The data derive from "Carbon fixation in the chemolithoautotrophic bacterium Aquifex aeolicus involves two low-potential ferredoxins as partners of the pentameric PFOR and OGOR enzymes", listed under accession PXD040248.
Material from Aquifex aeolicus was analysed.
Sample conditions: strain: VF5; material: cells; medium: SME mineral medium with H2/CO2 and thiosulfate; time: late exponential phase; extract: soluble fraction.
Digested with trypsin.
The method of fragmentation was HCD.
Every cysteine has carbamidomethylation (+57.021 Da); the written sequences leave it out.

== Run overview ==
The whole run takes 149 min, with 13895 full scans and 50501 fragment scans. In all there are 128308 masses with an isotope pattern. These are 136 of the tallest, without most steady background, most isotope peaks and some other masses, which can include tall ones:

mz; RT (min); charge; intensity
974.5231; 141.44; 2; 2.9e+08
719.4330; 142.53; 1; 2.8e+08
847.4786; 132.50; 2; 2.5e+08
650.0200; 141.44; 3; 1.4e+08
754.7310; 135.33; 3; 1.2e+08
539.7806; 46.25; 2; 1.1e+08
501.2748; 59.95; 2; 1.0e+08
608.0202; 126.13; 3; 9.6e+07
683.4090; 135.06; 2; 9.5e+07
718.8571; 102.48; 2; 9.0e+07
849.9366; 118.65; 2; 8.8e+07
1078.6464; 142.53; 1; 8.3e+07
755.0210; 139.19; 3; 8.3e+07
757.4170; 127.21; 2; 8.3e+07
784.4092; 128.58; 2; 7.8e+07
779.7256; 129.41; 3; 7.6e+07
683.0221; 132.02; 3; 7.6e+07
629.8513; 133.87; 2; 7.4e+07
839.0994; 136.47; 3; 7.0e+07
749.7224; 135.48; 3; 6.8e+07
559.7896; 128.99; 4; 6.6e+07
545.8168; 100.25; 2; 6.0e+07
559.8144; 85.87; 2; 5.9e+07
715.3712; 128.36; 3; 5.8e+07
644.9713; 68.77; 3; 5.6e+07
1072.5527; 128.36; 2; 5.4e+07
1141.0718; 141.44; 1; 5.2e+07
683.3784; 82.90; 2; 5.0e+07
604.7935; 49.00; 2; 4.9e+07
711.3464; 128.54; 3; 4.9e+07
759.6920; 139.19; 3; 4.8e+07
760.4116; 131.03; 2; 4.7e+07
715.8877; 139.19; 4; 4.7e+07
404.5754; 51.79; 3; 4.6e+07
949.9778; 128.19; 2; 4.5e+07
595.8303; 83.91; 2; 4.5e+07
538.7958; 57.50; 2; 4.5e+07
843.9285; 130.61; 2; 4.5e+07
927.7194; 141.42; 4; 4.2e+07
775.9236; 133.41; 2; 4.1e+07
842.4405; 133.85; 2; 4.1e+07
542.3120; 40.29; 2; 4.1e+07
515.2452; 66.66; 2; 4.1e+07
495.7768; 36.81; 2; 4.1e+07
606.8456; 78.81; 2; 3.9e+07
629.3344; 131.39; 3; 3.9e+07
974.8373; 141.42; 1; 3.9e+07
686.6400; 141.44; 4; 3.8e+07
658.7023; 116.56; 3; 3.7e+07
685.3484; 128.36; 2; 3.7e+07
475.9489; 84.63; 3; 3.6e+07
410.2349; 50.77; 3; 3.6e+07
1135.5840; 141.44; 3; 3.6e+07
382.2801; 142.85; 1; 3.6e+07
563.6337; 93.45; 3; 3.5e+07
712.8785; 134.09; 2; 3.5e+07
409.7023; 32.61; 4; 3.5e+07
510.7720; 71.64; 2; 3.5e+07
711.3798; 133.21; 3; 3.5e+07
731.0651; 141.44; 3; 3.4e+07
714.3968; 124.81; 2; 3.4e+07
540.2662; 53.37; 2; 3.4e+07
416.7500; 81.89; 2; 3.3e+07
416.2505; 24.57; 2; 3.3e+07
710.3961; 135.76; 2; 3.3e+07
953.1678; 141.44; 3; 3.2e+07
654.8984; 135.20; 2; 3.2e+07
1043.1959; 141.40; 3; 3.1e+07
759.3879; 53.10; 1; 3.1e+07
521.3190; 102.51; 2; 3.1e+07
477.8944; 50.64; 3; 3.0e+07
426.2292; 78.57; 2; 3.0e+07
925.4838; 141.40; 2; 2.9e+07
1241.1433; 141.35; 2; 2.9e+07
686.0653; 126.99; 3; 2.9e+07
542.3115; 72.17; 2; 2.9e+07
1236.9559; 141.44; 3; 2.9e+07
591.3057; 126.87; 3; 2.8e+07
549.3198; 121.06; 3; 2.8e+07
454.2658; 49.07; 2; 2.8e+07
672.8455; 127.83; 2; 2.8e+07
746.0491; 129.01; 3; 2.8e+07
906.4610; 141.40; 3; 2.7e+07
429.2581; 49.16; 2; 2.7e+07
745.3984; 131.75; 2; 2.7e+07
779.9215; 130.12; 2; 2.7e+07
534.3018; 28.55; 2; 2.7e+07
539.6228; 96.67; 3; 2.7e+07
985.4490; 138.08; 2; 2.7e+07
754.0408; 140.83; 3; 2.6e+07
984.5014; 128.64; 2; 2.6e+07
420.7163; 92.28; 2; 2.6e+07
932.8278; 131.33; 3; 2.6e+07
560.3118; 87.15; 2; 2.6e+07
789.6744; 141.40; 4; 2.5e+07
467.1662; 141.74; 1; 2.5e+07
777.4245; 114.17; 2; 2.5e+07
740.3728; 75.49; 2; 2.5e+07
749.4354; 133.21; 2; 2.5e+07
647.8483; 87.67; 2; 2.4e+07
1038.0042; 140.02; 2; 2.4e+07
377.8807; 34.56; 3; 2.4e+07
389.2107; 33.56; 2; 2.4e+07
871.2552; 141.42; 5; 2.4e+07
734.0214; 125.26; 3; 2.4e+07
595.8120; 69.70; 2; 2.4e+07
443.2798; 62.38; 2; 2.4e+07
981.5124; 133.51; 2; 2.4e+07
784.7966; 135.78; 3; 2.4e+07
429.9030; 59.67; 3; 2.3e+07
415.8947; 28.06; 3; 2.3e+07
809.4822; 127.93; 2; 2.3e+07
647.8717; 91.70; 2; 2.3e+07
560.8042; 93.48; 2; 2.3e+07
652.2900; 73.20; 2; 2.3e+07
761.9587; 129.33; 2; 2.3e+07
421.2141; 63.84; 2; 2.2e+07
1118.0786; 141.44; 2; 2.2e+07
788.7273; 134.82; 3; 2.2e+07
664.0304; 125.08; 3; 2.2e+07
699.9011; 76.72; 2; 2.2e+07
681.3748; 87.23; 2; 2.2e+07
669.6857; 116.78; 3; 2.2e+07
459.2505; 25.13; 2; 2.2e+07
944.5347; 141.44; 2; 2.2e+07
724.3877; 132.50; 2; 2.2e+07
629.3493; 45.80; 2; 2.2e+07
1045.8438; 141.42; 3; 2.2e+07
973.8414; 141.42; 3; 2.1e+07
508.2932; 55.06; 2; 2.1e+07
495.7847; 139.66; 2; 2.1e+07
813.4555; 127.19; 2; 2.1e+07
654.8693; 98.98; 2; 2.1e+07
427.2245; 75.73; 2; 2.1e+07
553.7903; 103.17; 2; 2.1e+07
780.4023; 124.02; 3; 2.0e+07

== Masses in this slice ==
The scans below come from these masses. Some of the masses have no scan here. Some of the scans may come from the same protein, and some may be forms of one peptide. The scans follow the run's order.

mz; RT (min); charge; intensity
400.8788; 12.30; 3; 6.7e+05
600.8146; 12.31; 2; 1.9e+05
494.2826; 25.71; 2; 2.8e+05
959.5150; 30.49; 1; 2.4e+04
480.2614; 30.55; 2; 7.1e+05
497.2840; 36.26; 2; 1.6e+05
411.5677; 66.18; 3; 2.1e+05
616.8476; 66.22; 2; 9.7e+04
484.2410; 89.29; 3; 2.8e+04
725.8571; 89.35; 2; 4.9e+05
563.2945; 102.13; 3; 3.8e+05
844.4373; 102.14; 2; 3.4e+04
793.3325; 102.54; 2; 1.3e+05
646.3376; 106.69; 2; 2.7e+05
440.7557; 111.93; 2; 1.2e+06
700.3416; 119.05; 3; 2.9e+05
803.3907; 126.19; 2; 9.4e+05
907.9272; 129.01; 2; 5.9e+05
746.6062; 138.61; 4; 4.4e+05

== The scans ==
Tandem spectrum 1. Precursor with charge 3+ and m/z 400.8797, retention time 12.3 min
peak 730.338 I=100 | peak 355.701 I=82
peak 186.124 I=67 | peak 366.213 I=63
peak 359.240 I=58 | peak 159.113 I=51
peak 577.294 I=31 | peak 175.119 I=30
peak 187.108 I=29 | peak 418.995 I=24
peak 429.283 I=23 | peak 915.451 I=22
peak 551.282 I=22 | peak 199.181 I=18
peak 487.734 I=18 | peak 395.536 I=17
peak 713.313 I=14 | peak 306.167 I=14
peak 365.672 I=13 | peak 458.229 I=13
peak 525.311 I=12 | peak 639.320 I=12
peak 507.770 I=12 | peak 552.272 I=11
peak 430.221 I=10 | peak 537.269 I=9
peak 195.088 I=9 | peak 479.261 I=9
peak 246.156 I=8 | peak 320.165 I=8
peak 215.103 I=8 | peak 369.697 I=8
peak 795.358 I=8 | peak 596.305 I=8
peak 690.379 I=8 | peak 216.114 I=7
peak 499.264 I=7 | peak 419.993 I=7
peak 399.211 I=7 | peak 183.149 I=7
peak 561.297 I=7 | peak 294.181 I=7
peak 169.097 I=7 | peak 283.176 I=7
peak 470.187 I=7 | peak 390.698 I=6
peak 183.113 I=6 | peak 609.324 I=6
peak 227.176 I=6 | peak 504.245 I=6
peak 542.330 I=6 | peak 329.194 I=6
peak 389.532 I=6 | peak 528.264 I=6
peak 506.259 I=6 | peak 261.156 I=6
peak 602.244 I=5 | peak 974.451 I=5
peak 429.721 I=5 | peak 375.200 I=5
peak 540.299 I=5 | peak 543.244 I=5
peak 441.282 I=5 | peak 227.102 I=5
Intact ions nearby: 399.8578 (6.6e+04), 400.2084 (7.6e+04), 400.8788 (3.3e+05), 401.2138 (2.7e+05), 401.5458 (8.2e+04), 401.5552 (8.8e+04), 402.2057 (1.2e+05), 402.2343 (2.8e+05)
Fragment matches: 261.156 = y2, 375.200 = y3, 504.245 = y4, 730.338 = y6, 365.672 = y6++, 429.721 = y7++, 915.451 = y8, 458.229 = y8++, 507.770 = y9++, 551.282 = y10++, 187.108 = b2, 713.313 = y6-NH3, 169.097 = b2-H2O, 159.113 = a2, 283.176 = int GKP, 470.187 = int PEEN
Best hit: VSVGKPEENNK
Est. probability: 99%
Protein: Histidinol-phosphate aminotransferase (hisC, O67857)

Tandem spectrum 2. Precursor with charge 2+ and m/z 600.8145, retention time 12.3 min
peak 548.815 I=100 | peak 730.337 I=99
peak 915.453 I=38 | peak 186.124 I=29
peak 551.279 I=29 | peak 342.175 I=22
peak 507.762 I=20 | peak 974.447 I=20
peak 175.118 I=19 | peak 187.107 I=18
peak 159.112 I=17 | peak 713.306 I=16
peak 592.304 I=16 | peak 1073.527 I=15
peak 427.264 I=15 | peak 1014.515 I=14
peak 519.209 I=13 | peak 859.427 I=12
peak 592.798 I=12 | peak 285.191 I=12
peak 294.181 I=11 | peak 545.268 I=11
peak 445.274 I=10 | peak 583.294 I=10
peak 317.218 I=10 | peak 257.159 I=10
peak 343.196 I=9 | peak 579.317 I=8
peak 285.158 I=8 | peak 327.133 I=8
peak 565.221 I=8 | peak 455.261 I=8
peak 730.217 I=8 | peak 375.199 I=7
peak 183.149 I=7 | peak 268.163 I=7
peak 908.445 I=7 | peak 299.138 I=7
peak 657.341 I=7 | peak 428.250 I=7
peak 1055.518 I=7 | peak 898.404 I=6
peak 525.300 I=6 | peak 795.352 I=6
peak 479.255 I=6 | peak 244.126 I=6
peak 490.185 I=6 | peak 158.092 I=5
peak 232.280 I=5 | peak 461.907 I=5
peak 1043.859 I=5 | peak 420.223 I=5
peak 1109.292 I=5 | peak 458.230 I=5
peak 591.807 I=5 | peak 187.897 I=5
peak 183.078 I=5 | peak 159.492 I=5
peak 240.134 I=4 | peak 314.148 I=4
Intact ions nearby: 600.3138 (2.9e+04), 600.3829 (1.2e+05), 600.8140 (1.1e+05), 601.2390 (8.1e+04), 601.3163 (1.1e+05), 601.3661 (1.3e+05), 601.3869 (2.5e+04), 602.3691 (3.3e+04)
Same neutral mass as scan 1, at another charge and at about the same time. Recurring here: scan 1's b2, y3, y6, y8, y8++, y9++ and y10++.
Fragment matches: 375.199 = y3, 730.337 = y6, 915.453 = y8, 458.230 = y8++, 1014.515 = y9, 507.762 = y9++, 551.279 = y10++, 187.107 = b2, 343.196 = b4, 244.126 = y2-NH3, 713.306 = y6-NH3, 268.163 = b3-H2O, 159.112 = a2, 591.807 = prec-H2O++, 592.304 = prec-NH3++, 285.191 = int VGK
Best hit: VSVGKPEENNK
Est. probability: 99%
Protein: Histidinol-phosphate aminotransferase (hisC, O67857)

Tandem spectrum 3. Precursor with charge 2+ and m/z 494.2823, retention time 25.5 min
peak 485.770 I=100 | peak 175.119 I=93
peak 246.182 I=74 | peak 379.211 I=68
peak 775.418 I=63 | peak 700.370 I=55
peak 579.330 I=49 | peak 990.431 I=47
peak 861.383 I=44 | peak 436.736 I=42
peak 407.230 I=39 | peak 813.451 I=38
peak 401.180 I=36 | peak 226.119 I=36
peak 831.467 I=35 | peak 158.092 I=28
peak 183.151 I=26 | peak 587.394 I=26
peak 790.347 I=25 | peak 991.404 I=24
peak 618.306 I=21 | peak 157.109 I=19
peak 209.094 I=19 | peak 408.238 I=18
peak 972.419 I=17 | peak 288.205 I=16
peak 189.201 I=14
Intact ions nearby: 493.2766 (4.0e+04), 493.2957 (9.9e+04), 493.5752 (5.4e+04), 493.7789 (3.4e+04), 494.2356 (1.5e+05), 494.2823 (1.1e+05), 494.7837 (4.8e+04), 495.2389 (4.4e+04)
Fragment matches: 175.119 = y1, 288.205 = y2, 587.394 = y5, 831.467 = y7, 401.180 = b3, 700.370 = b6, 813.451 = b7, 407.230 = b7++, 157.109 = y1-H2O, 158.092 = y1-NH3, 485.770 = prec-NH3++
Best hit: REDTVVLR
Est. probability: 98%
Protein: Histidinol-phosphate aminotransferase (hisC, O67857)

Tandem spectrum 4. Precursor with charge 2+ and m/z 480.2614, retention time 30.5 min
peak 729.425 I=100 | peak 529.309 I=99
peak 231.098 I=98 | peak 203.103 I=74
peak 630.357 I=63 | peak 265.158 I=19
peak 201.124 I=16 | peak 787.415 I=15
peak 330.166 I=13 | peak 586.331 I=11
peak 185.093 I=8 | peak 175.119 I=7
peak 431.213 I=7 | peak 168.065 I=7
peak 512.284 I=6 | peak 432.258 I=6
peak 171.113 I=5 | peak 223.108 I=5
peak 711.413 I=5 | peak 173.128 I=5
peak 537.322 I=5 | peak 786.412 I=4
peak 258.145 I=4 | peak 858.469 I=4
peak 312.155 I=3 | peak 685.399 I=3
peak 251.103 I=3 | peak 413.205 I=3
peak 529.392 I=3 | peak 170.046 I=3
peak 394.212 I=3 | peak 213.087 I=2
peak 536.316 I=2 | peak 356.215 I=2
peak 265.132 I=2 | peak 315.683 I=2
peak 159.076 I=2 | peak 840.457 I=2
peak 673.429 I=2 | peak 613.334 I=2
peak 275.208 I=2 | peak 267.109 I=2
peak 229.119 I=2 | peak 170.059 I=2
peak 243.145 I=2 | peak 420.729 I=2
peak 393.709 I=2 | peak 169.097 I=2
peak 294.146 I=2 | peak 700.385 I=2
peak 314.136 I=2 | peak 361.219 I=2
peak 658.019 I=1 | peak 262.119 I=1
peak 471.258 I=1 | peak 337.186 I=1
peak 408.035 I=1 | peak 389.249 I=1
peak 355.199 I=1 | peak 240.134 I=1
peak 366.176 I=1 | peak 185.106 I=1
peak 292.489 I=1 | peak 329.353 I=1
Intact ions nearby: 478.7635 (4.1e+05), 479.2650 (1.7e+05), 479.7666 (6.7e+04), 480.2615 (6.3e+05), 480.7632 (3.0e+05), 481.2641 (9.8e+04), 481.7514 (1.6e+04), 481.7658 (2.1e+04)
Fragment matches: 175.119 = y1, 361.219 = y3, 432.258 = y4, 529.309 = y5, 265.158 = y5++, 630.357 = y6, 315.683 = y6++, 729.425 = y7, 858.469 = y8, 231.098 = b2, 330.166 = b3, 431.213 = b4, 512.284 = y5-NH3, 613.334 = y6-NH3, 711.413 = y7-H2O, 356.215 = y7-H2O++, 840.457 = y8-H2O, 420.729 = y8-H2O++, 213.087 = b2-H2O, 312.155 = b3-H2O, 413.205 = b4-H2O, 203.103 = a2, 471.258 = prec-H2O++, 159.076 = int AS, 169.097 = int PA, 173.128 = int VT-CO, 201.124 = int VT, 229.119 = int EV, 240.134 = int ASV-H2O, 258.145 = int ASV, 355.199 = int PASV
Best hit: TEVTPASVR
Est. probability: 99%
Protein: Histidinol-phosphate aminotransferase (hisC, O67857)

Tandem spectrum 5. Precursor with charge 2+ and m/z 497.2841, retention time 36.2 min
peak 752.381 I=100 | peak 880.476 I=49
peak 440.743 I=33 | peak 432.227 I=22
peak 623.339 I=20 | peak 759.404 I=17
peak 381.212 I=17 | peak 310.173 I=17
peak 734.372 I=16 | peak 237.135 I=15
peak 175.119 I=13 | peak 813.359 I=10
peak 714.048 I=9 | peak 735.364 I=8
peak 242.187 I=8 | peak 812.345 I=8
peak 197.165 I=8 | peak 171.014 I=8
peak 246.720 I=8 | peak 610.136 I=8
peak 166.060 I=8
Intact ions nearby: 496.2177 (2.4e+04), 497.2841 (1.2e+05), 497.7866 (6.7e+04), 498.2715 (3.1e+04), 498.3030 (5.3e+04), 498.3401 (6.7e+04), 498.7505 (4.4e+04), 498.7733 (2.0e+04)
Fragment matches: 310.173 = y2, 381.212 = y3, 623.339 = y5, 752.381 = y6, 880.476 = y7, 440.743 = y7++, 242.187 = b2, 734.372 = y6-H2O, 432.227 = y7-NH3++
Best hit: IKELEAYK
Est. probability: 99%
Protein: Histidinol-phosphate aminotransferase (hisC, O67857)

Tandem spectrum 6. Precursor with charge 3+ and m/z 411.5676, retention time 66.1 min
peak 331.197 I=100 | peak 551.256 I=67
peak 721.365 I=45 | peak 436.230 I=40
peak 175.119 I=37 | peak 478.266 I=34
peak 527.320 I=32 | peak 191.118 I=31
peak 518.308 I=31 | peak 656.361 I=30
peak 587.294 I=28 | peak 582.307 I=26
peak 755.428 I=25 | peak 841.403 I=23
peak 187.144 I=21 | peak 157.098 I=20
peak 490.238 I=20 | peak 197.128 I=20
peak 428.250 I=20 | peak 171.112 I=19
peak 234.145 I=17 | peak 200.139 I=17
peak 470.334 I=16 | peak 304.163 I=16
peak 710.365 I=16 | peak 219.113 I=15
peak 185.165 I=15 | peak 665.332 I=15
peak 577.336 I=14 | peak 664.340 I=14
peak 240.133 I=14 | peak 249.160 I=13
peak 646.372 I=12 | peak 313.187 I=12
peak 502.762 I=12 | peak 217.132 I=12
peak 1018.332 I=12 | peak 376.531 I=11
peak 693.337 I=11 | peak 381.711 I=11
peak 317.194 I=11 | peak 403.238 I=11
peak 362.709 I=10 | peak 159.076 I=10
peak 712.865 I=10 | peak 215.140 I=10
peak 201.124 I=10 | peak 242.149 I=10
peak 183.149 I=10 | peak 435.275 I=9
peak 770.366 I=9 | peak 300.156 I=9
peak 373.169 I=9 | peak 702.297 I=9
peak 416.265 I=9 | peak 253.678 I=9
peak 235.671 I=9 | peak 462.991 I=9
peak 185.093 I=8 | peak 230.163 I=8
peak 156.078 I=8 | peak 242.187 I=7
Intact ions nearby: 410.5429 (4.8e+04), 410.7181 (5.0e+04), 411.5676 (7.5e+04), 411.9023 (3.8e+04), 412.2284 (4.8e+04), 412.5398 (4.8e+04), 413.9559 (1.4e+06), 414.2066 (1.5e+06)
Fragment matches: 234.145 = y2, 331.197 = y3, 478.266 = y4, 577.336 = y5, 242.187 = b2, 428.250 = b4, 527.320 = b5, 656.361 = b6, 755.428 = b7, 313.187 = y3-H2O, 157.098 = y3-H2O++, 300.156 = int IEG
Best hit: KIEGVEVFPSK
Est. probability: 99%
Protein: Histidinol-phosphate aminotransferase (hisC, O67857)

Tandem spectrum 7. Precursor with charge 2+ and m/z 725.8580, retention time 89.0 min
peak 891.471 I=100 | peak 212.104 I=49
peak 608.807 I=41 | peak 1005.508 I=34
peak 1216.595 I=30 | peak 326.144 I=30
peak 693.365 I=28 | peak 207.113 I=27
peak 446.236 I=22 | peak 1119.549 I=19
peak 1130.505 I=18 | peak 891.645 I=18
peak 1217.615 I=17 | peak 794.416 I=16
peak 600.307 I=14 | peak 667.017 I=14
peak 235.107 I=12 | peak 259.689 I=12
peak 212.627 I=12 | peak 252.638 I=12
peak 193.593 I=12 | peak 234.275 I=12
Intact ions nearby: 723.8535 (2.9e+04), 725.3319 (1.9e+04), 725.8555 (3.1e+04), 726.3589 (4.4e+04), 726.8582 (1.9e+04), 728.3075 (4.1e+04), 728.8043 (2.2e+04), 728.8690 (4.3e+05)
Fragment matches: 693.365 = y6, 794.416 = y7, 891.471 = y8, 446.236 = y8++, 1005.508 = y9, 1119.549 = y10, 1216.595 = y11, 608.807 = y11++, 235.107 = b2, 207.113 = a2, 212.104 = int PN, 326.144 = int PNN
Best hit: AYPNNPTGNLFSR
Est. probability: 99%
Protein: Histidinol-phosphate aminotransferase (hisC, O67857)

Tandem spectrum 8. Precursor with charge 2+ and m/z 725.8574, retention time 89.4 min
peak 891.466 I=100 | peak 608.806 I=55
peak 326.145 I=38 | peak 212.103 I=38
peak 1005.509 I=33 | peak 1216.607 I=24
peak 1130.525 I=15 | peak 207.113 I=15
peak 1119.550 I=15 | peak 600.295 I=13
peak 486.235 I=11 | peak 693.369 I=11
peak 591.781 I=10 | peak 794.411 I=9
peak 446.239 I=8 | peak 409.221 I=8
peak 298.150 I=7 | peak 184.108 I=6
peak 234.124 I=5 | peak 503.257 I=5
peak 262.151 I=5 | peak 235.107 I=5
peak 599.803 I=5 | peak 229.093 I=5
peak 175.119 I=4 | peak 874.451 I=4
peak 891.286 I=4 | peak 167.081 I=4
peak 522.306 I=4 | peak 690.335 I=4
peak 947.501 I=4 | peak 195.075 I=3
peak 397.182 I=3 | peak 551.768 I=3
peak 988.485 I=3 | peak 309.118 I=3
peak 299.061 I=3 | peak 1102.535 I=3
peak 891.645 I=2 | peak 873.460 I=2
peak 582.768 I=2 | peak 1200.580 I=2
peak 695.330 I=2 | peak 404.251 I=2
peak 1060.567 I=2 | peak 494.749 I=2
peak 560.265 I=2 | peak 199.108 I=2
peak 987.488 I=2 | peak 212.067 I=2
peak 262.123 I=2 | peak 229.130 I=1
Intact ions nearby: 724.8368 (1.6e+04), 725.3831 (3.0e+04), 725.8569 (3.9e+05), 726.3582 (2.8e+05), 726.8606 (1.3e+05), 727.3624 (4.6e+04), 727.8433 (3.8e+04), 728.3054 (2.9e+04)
The same precursor as scan 7 and at about the same time. Recurring here: scan 7's y6, y7, y8, y8++, y9, y10, y11 and y11++.
Fragment matches: 175.119 = y1, 262.151 = y2, 409.221 = y3, 522.306 = y4, 693.369 = y6, 794.411 = y7, 891.466 = y8, 446.239 = y8++, 1005.509 = y9, 503.257 = y9++, 1119.550 = y10, 1216.607 = y11, 608.806 = y11++, 690.335 = y12++, 235.107 = b2, 873.460 = y8-H2O, 874.451 = y8-NH3, 987.488 = y9-H2O, 988.485 = y9-NH3, 494.749 = y9-NH3++, 1102.535 = y10-NH3, 551.768 = y10-NH3++, 599.803 = y11-H2O++, 600.295 = y11-NH3++, 207.113 = a2, 184.108 = int PN-CO, 199.108 = int PT, 212.103 = int PN, 229.093 = int NN, 326.145 = int PNN
Best hit: AYPNNPTGNLFSR
Est. probability: 99%
Protein: Histidinol-phosphate aminotransferase (hisC, O67857)

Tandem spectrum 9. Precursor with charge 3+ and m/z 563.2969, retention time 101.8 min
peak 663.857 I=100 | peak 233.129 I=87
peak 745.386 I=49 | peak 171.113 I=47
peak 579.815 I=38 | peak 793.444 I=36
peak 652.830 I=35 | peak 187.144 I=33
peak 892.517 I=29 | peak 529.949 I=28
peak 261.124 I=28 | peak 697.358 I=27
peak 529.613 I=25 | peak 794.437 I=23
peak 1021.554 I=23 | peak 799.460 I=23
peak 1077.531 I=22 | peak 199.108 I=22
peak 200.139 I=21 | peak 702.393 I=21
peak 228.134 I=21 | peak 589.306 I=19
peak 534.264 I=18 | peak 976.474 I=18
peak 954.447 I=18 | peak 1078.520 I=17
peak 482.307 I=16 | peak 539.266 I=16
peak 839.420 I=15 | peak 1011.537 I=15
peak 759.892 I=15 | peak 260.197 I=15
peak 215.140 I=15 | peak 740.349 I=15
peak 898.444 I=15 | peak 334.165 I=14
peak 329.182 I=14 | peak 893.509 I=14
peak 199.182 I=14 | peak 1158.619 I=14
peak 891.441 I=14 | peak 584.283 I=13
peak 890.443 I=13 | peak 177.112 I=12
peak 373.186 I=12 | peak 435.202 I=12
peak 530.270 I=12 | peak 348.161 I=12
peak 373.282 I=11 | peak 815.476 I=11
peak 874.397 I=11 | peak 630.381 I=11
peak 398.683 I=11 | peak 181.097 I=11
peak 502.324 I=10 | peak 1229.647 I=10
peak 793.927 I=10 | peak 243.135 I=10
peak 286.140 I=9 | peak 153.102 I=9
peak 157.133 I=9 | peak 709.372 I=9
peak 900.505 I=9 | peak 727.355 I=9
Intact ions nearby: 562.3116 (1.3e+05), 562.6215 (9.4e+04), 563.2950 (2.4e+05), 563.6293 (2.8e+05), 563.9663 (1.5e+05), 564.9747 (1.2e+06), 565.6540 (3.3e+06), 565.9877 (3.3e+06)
Fragment matches: 260.197 = y2, 373.282 = y3, 187.144 = y3++, 502.324 = y4, 630.381 = y5, 793.444 = y6, 892.517 = y7, 1021.554 = y8, 1158.619 = y9, 579.815 = y9++, 1229.647 = y10, 663.857 = y11++, 745.386 = y12++, 793.927 = y13++, 529.613 = y13+++, 199.108 = b2, 334.165 = b6++, 398.683 = b7++, 181.097 = b2-H2O, 171.113 = a2, 435.202 = int PAHE, 534.264 = int PAHEV, 529.949 = y13+++ iso1
Best hit: TPYPAHEVYQELLK
Est. probability: 99%
Protein: Histidinol-phosphate aminotransferase (hisC, O67857)

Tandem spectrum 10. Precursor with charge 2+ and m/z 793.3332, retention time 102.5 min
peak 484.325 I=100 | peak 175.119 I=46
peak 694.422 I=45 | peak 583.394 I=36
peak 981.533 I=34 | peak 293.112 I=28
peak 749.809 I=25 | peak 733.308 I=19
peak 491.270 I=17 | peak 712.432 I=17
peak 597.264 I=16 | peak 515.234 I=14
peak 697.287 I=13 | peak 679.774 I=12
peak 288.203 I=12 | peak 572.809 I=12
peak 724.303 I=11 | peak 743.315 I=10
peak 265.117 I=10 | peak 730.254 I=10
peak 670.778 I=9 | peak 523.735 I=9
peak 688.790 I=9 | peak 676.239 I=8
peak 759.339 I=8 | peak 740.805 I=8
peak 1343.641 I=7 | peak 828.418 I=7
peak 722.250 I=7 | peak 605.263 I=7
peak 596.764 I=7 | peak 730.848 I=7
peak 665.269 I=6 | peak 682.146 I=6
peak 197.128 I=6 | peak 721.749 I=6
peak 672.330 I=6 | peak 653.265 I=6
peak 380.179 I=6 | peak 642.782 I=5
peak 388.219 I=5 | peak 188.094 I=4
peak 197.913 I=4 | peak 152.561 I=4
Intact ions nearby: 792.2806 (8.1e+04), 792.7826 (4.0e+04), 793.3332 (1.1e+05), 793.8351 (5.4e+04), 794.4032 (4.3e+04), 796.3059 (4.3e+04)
Fragment matches: nothing assigned
Best hit: not identified

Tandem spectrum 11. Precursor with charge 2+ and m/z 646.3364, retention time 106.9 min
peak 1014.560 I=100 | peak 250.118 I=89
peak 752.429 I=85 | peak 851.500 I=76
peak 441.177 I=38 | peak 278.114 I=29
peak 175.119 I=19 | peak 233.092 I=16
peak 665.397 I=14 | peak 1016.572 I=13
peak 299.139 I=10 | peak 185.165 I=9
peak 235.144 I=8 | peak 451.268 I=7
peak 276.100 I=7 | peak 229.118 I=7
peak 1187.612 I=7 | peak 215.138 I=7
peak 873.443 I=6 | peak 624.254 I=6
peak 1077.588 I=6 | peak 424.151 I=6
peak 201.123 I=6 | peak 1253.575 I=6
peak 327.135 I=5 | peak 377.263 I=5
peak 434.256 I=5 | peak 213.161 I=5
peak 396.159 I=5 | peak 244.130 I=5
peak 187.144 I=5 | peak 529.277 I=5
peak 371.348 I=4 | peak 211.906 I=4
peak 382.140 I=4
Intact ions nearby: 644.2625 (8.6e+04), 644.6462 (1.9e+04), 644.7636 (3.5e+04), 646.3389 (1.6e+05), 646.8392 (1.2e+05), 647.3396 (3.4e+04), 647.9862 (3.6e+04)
Fragment matches: nothing assigned
Best hit: no confident match

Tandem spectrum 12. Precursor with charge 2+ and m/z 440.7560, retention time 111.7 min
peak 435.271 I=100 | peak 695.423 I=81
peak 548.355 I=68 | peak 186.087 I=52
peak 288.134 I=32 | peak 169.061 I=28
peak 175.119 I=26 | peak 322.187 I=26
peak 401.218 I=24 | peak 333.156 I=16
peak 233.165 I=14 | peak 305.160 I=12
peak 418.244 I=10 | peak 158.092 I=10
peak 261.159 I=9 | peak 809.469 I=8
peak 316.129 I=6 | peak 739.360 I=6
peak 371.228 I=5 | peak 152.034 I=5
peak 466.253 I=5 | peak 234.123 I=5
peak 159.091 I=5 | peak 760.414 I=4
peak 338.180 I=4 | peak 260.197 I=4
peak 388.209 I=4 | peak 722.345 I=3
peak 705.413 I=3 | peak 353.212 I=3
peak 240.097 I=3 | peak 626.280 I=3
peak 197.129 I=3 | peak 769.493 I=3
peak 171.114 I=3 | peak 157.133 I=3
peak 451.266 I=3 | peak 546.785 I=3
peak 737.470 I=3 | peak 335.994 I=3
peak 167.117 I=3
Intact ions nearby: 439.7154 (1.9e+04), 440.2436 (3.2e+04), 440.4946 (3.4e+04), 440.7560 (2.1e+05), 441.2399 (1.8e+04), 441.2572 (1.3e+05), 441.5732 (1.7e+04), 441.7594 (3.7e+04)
Fragment matches: 175.119 = y1, 322.187 = y2, 435.271 = y3, 548.355 = y4, 695.423 = y5, 809.469 = y6, 186.087 = b2, 333.156 = b3, 418.244 = y3-NH3, 169.061 = b2-NH3, 316.129 = b3-NH3, 158.092 = a2, 305.160 = a3, 233.165 = int FL-CO, 261.159 = int FL
Best hit: ANFLLFR
Est. probability: 99%
Protein: Histidinol-phosphate aminotransferase (hisC, O67857)

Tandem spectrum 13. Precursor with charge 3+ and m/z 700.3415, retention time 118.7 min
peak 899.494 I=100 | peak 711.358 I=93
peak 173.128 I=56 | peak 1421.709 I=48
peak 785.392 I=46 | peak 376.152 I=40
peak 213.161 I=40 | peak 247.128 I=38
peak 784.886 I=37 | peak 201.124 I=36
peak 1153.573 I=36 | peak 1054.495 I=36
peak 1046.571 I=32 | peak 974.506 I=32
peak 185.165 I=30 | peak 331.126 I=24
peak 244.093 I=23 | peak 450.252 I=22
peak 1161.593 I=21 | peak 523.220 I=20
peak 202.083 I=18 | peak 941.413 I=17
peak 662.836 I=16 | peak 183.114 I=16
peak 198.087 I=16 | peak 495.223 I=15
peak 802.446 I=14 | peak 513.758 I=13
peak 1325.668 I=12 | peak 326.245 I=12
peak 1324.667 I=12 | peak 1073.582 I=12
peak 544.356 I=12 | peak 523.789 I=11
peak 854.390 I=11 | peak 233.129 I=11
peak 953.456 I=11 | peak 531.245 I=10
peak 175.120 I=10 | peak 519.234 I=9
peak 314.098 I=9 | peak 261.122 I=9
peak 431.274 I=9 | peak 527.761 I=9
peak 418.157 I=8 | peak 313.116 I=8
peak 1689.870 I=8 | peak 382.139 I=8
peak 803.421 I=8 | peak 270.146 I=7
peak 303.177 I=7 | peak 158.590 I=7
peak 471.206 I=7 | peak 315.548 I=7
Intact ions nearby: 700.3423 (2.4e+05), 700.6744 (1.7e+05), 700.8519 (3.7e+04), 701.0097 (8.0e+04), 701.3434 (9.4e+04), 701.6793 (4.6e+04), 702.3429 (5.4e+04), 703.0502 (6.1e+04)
Fragment matches: 175.120 = y1, 303.177 = y2, 431.274 = y3, 544.356 = y4, 802.446 = y6, 899.494 = y7, 450.252 = y7++, 1046.571 = y8, 523.789 = y8++, 1161.593 = y9, 1324.667 = y10, 662.836 = y10++, 1421.709 = y11, 711.358 = y11++, 784.886 = y12++, 201.124 = b2, 531.245 = b5, 183.114 = b2-H2O, 270.146 = b3-H2O, 173.128 = a2, 202.083 = int SN, 233.129 = int PY-CO, 244.093 = int NE, 261.122 = int PY, 313.116 = int SNE-H2O, 331.126 = int SNE, 376.152 = int PYD, 418.157 = int SSNE, 523.220 = int FPYD, 785.392 = y12++ iso1, 1325.668 = y10 iso1
Best hit: LSSNEFPYDFPEEIKQR
Est. probability: 99%
Protein: Histidinol-phosphate aminotransferase (hisC, O67857)

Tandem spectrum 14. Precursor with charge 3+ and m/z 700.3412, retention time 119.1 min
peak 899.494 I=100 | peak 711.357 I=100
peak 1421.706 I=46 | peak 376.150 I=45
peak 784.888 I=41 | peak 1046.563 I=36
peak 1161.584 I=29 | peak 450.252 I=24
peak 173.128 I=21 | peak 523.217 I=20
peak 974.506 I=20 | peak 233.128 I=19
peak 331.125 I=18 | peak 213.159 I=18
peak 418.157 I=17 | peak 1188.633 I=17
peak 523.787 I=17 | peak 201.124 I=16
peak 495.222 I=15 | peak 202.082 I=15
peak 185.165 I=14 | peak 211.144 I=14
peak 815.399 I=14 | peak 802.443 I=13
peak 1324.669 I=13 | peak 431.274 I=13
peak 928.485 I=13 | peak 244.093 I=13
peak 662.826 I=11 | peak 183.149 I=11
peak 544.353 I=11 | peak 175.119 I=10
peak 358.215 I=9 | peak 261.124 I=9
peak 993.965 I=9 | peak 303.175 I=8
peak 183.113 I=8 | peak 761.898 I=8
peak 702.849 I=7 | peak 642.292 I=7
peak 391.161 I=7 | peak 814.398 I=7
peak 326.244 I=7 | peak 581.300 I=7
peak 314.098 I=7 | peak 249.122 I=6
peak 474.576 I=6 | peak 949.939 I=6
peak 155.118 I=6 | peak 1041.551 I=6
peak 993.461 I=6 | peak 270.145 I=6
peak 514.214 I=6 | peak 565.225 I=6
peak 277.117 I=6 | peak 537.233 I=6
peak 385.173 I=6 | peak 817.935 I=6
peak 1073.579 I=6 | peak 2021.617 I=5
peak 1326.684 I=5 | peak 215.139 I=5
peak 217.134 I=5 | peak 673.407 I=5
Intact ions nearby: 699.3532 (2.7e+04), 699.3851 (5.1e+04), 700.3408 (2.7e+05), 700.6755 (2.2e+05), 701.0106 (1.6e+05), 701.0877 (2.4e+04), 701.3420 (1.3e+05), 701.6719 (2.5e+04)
Same precursor as scan 13 and at about the same time. Recurring here: that scan's y8, y8++, y9, y10, y10++, y11, y11++ and y12++.
Fragment matches: 175.119 = y1, 303.175 = y2, 431.274 = y3, 544.353 = y4, 673.407 = y5, 802.443 = y6, 899.494 = y7, 450.252 = y7++, 1046.563 = y8, 523.787 = y8++, 1161.584 = y9, 581.300 = y9++, 1324.669 = y10, 662.826 = y10++, 1421.706 = y11, 711.357 = y11++, 784.888 = y12++, 949.939 = y15++, 993.461 = y16++, 201.124 = b2, 702.849 = y11-NH3++, 183.113 = b2-H2O, 270.145 = b3-H2O, 385.173 = b4-NH3, 514.214 = b5-NH3, 173.128 = a2, 202.082 = int SN, 233.128 = int PY-CO, 244.093 = int NE, 249.122 = int EF-CO, 261.124 = int PY, 277.117 = int EF, 331.125 = int SNE, 376.150 = int PYD, 391.161 = int NEF, 418.157 = int SSNE, 523.217 = int FPYD, 537.233 = int EFPY, 993.965 = y16++ iso1
Best hit: LSSNEFPYDFPEEIKQR
Est. probability: 99%
Protein: Histidinol-phosphate aminotransferase (hisC, O67857)

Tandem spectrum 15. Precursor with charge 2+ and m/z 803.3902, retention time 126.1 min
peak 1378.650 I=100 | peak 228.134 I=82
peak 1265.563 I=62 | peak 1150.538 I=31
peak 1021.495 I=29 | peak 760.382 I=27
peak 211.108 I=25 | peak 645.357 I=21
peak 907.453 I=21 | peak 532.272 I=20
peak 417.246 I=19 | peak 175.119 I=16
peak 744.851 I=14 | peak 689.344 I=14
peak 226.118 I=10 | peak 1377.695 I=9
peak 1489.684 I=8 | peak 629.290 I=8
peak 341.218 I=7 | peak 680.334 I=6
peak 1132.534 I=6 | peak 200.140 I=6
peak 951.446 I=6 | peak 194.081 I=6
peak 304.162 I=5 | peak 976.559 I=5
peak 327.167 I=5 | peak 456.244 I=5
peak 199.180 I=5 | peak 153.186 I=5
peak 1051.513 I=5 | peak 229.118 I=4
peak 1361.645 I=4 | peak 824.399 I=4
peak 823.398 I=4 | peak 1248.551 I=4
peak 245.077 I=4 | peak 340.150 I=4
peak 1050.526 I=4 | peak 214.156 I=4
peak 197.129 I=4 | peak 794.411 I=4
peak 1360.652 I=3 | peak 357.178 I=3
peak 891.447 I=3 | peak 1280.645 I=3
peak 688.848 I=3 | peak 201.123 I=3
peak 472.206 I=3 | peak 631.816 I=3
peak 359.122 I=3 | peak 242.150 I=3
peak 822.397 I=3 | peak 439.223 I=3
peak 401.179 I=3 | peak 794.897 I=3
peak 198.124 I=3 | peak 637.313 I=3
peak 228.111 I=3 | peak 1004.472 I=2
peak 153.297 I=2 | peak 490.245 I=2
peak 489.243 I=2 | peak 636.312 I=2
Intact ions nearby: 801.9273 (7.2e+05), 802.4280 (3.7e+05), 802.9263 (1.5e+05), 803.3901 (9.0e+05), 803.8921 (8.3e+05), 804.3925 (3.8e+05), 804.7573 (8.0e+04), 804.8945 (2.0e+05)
Fragment matches: 175.119 = y1, 304.162 = y2, 417.246 = y3, 532.272 = y4, 645.357 = y5, 760.382 = y6, 907.453 = y7, 1021.495 = y8, 1150.538 = y9, 1265.563 = y10, 1378.650 = y11, 228.134 = b2, 341.218 = b3, 456.244 = b4, 1004.472 = y8-NH3, 1132.534 = y9-H2O, 1489.684 = y12-NH3, 744.851 = y12-H2O++, 211.108 = b2-NH3, 439.223 = b4-NH3, 200.140 = a2, 201.123 = int LD-CO, 214.156 = int QL-CO, 229.118 = int LD, 242.150 = int QL, 245.077 = int DE, 357.178 = int QLD, 359.122 = int DEN, 472.206 = int LDEN
Best hit: VQLDENFDIDLER
Est. probability: 99%
Protein: Histidinol-phosphate aminotransferase (hisC, O67857)

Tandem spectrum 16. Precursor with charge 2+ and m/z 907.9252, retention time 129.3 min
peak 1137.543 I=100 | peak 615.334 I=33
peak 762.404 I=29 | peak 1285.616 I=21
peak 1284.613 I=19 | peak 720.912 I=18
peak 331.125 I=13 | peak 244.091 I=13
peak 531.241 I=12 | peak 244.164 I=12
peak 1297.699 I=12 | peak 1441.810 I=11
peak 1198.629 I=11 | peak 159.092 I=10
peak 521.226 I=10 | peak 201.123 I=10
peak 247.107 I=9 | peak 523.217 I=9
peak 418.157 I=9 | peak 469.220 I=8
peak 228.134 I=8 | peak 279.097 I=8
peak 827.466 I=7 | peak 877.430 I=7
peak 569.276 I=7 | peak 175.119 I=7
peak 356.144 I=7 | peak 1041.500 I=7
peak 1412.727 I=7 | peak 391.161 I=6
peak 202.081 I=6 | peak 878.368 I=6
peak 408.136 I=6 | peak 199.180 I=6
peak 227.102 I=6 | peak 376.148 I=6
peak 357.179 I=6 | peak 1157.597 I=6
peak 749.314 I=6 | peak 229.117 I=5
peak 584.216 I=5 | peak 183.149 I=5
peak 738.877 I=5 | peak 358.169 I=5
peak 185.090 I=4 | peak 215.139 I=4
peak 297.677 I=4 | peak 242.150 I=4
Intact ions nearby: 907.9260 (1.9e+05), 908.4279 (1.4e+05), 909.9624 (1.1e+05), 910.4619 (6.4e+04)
Compared with scan 14, this peptide measures about 284.17 Da lighter. The peaks in common include that scan's b2. Shifted by that mass, divided by the ion's charge: scan 14's y7 to 615.334 (y5 here), y8 to 762.404 (y6 here), y9 to 877.430 (y7 here), y11 to 1137.543 (y9 here), y11++ to 569.276 (y9++ here).
Fragment matches: 615.334 = y5, 762.404 = y6, 877.430 = y7, 1137.543 = y9, 569.276 = y9++, 1284.613 = y10, 201.123 = b2, 531.241 = b5, 202.081 = int SN, 227.102 = int PE, 244.091 = int NE, 279.097 = int YD, 331.125 = int SNE, 356.144 = int PEE, 376.148 = int PYD, 391.161 = int NEF, 418.157 = int SSNE, 523.217 = int FPYD, 749.314 = int PYDFPE, 1285.616 = y10 iso1
Best hit: LSSNEFPYDFPEEIK
Est. probability: 90%
Protein: Histidinol-phosphate aminotransferase (hisC, O67857)

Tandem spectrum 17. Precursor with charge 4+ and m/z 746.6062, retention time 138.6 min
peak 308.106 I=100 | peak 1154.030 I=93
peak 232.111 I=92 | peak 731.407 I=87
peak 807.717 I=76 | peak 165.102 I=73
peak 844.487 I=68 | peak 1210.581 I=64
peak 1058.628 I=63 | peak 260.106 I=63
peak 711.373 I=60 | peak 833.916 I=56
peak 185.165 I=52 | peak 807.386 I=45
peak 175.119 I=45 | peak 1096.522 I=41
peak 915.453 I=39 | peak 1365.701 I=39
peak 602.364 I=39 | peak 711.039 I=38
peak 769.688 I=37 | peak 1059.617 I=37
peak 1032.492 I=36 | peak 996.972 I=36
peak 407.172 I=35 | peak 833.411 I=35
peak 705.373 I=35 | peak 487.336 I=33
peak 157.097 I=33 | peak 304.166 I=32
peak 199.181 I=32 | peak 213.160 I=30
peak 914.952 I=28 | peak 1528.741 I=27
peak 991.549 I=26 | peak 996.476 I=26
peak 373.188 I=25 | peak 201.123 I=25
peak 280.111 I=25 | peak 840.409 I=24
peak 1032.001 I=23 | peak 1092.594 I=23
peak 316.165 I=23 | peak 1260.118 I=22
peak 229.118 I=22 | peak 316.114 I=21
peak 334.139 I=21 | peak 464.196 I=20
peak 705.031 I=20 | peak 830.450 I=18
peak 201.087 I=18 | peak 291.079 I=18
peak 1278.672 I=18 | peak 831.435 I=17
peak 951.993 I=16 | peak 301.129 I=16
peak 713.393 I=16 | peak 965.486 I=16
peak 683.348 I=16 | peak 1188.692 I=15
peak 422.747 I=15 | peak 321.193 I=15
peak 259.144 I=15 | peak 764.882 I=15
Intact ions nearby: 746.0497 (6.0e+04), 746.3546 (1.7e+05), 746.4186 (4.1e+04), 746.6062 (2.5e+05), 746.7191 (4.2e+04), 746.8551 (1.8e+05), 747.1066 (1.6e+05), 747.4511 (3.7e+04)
Fragment matches: 175.119 = y1, 487.336 = y4, 602.364 = y5, 731.407 = y6, 844.487 = y7, 422.747 = y7++, 991.549 = y8, 1092.594 = y9, 1278.672 = y11, 1365.701 = y12, 683.348 = y12++, 1528.741 = y13, 764.882 = y13++, 833.411 = y14++, 914.952 = y15++, 996.476 = y16++, 1032.001 = y17++, 1096.522 = y18++, 1154.030 = y19++, 769.688 = y19+++, 1210.581 = y20++, 807.386 = y20+++, 1260.118 = y21++, 840.409 = y21+++, 157.097 = b2, 304.166 = b3, 464.196 = b4, 713.393 = y6-H2O, 185.165 = int VI-CO, 201.087 = int EA, 201.123 = int ID-CO, 213.160 = int VI, 229.118 = int ID, 232.111 = int CV-CO, 260.106 = int CV, 280.111 = int FC-CO, 301.129 = int YH, 308.106 = int FC, 316.114 = int DEA, 373.188 = int CVI, 407.172 = int VFC, 807.717 = y20+++ iso1, 833.916 = y14++ iso1, 915.453 = y15++ iso1, 996.972 = y16++ iso1
Best hit: GVFCVIDEAYYHYSGETFLEDALKR at M+1
Est. probability: 99%
Protein: Histidinol-phosphate aminotransferase (hisC, O67857)

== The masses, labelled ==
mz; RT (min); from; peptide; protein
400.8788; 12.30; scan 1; VSVGKPEENNK; hisC
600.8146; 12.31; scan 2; VSVGKPEENNK; hisC
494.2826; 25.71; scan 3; REDTVVLR; hisC
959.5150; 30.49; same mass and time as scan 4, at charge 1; TEVTPASVR; hisC
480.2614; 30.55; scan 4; TEVTPASVR; hisC
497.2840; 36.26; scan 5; IKELEAYK; hisC
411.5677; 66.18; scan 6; KIEGVEVFPSK; hisC
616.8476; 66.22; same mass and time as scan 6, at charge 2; KIEGVEVFPSK; hisC
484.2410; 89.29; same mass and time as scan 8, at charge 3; AYPNNPTGNLFSR; hisC
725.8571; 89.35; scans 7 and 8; AYPNNPTGNLFSR; hisC
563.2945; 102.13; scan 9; TPYPAHEVYQELLK; hisC
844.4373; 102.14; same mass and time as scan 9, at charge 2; TPYPAHEVYQELLK; hisC
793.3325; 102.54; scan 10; unknown; -
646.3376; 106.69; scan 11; unknown; -
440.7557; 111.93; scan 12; ANFLLFR; hisC
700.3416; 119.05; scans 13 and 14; LSSNEFPYDFPEEIKQR; hisC
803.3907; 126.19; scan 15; VQLDENFDIDLER; hisC
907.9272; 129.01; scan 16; LSSNEFPYDFPEEIK; hisC
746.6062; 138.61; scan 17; GVFCVIDEAYYHYSGETFLEDALKR at M+1; hisC

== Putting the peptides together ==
- Scans 1, 2, 3, 4, 5, 6, 7, 8, 9, 12, 13, 14, 15, 16 and 17: 12 peptides of Histidinol-phosphate aminotransferase (hisC, O67857). These scans cover residues 6-39, 123-135, 151-163, 173-204, 277-308 and 328-338 of its 354 residues.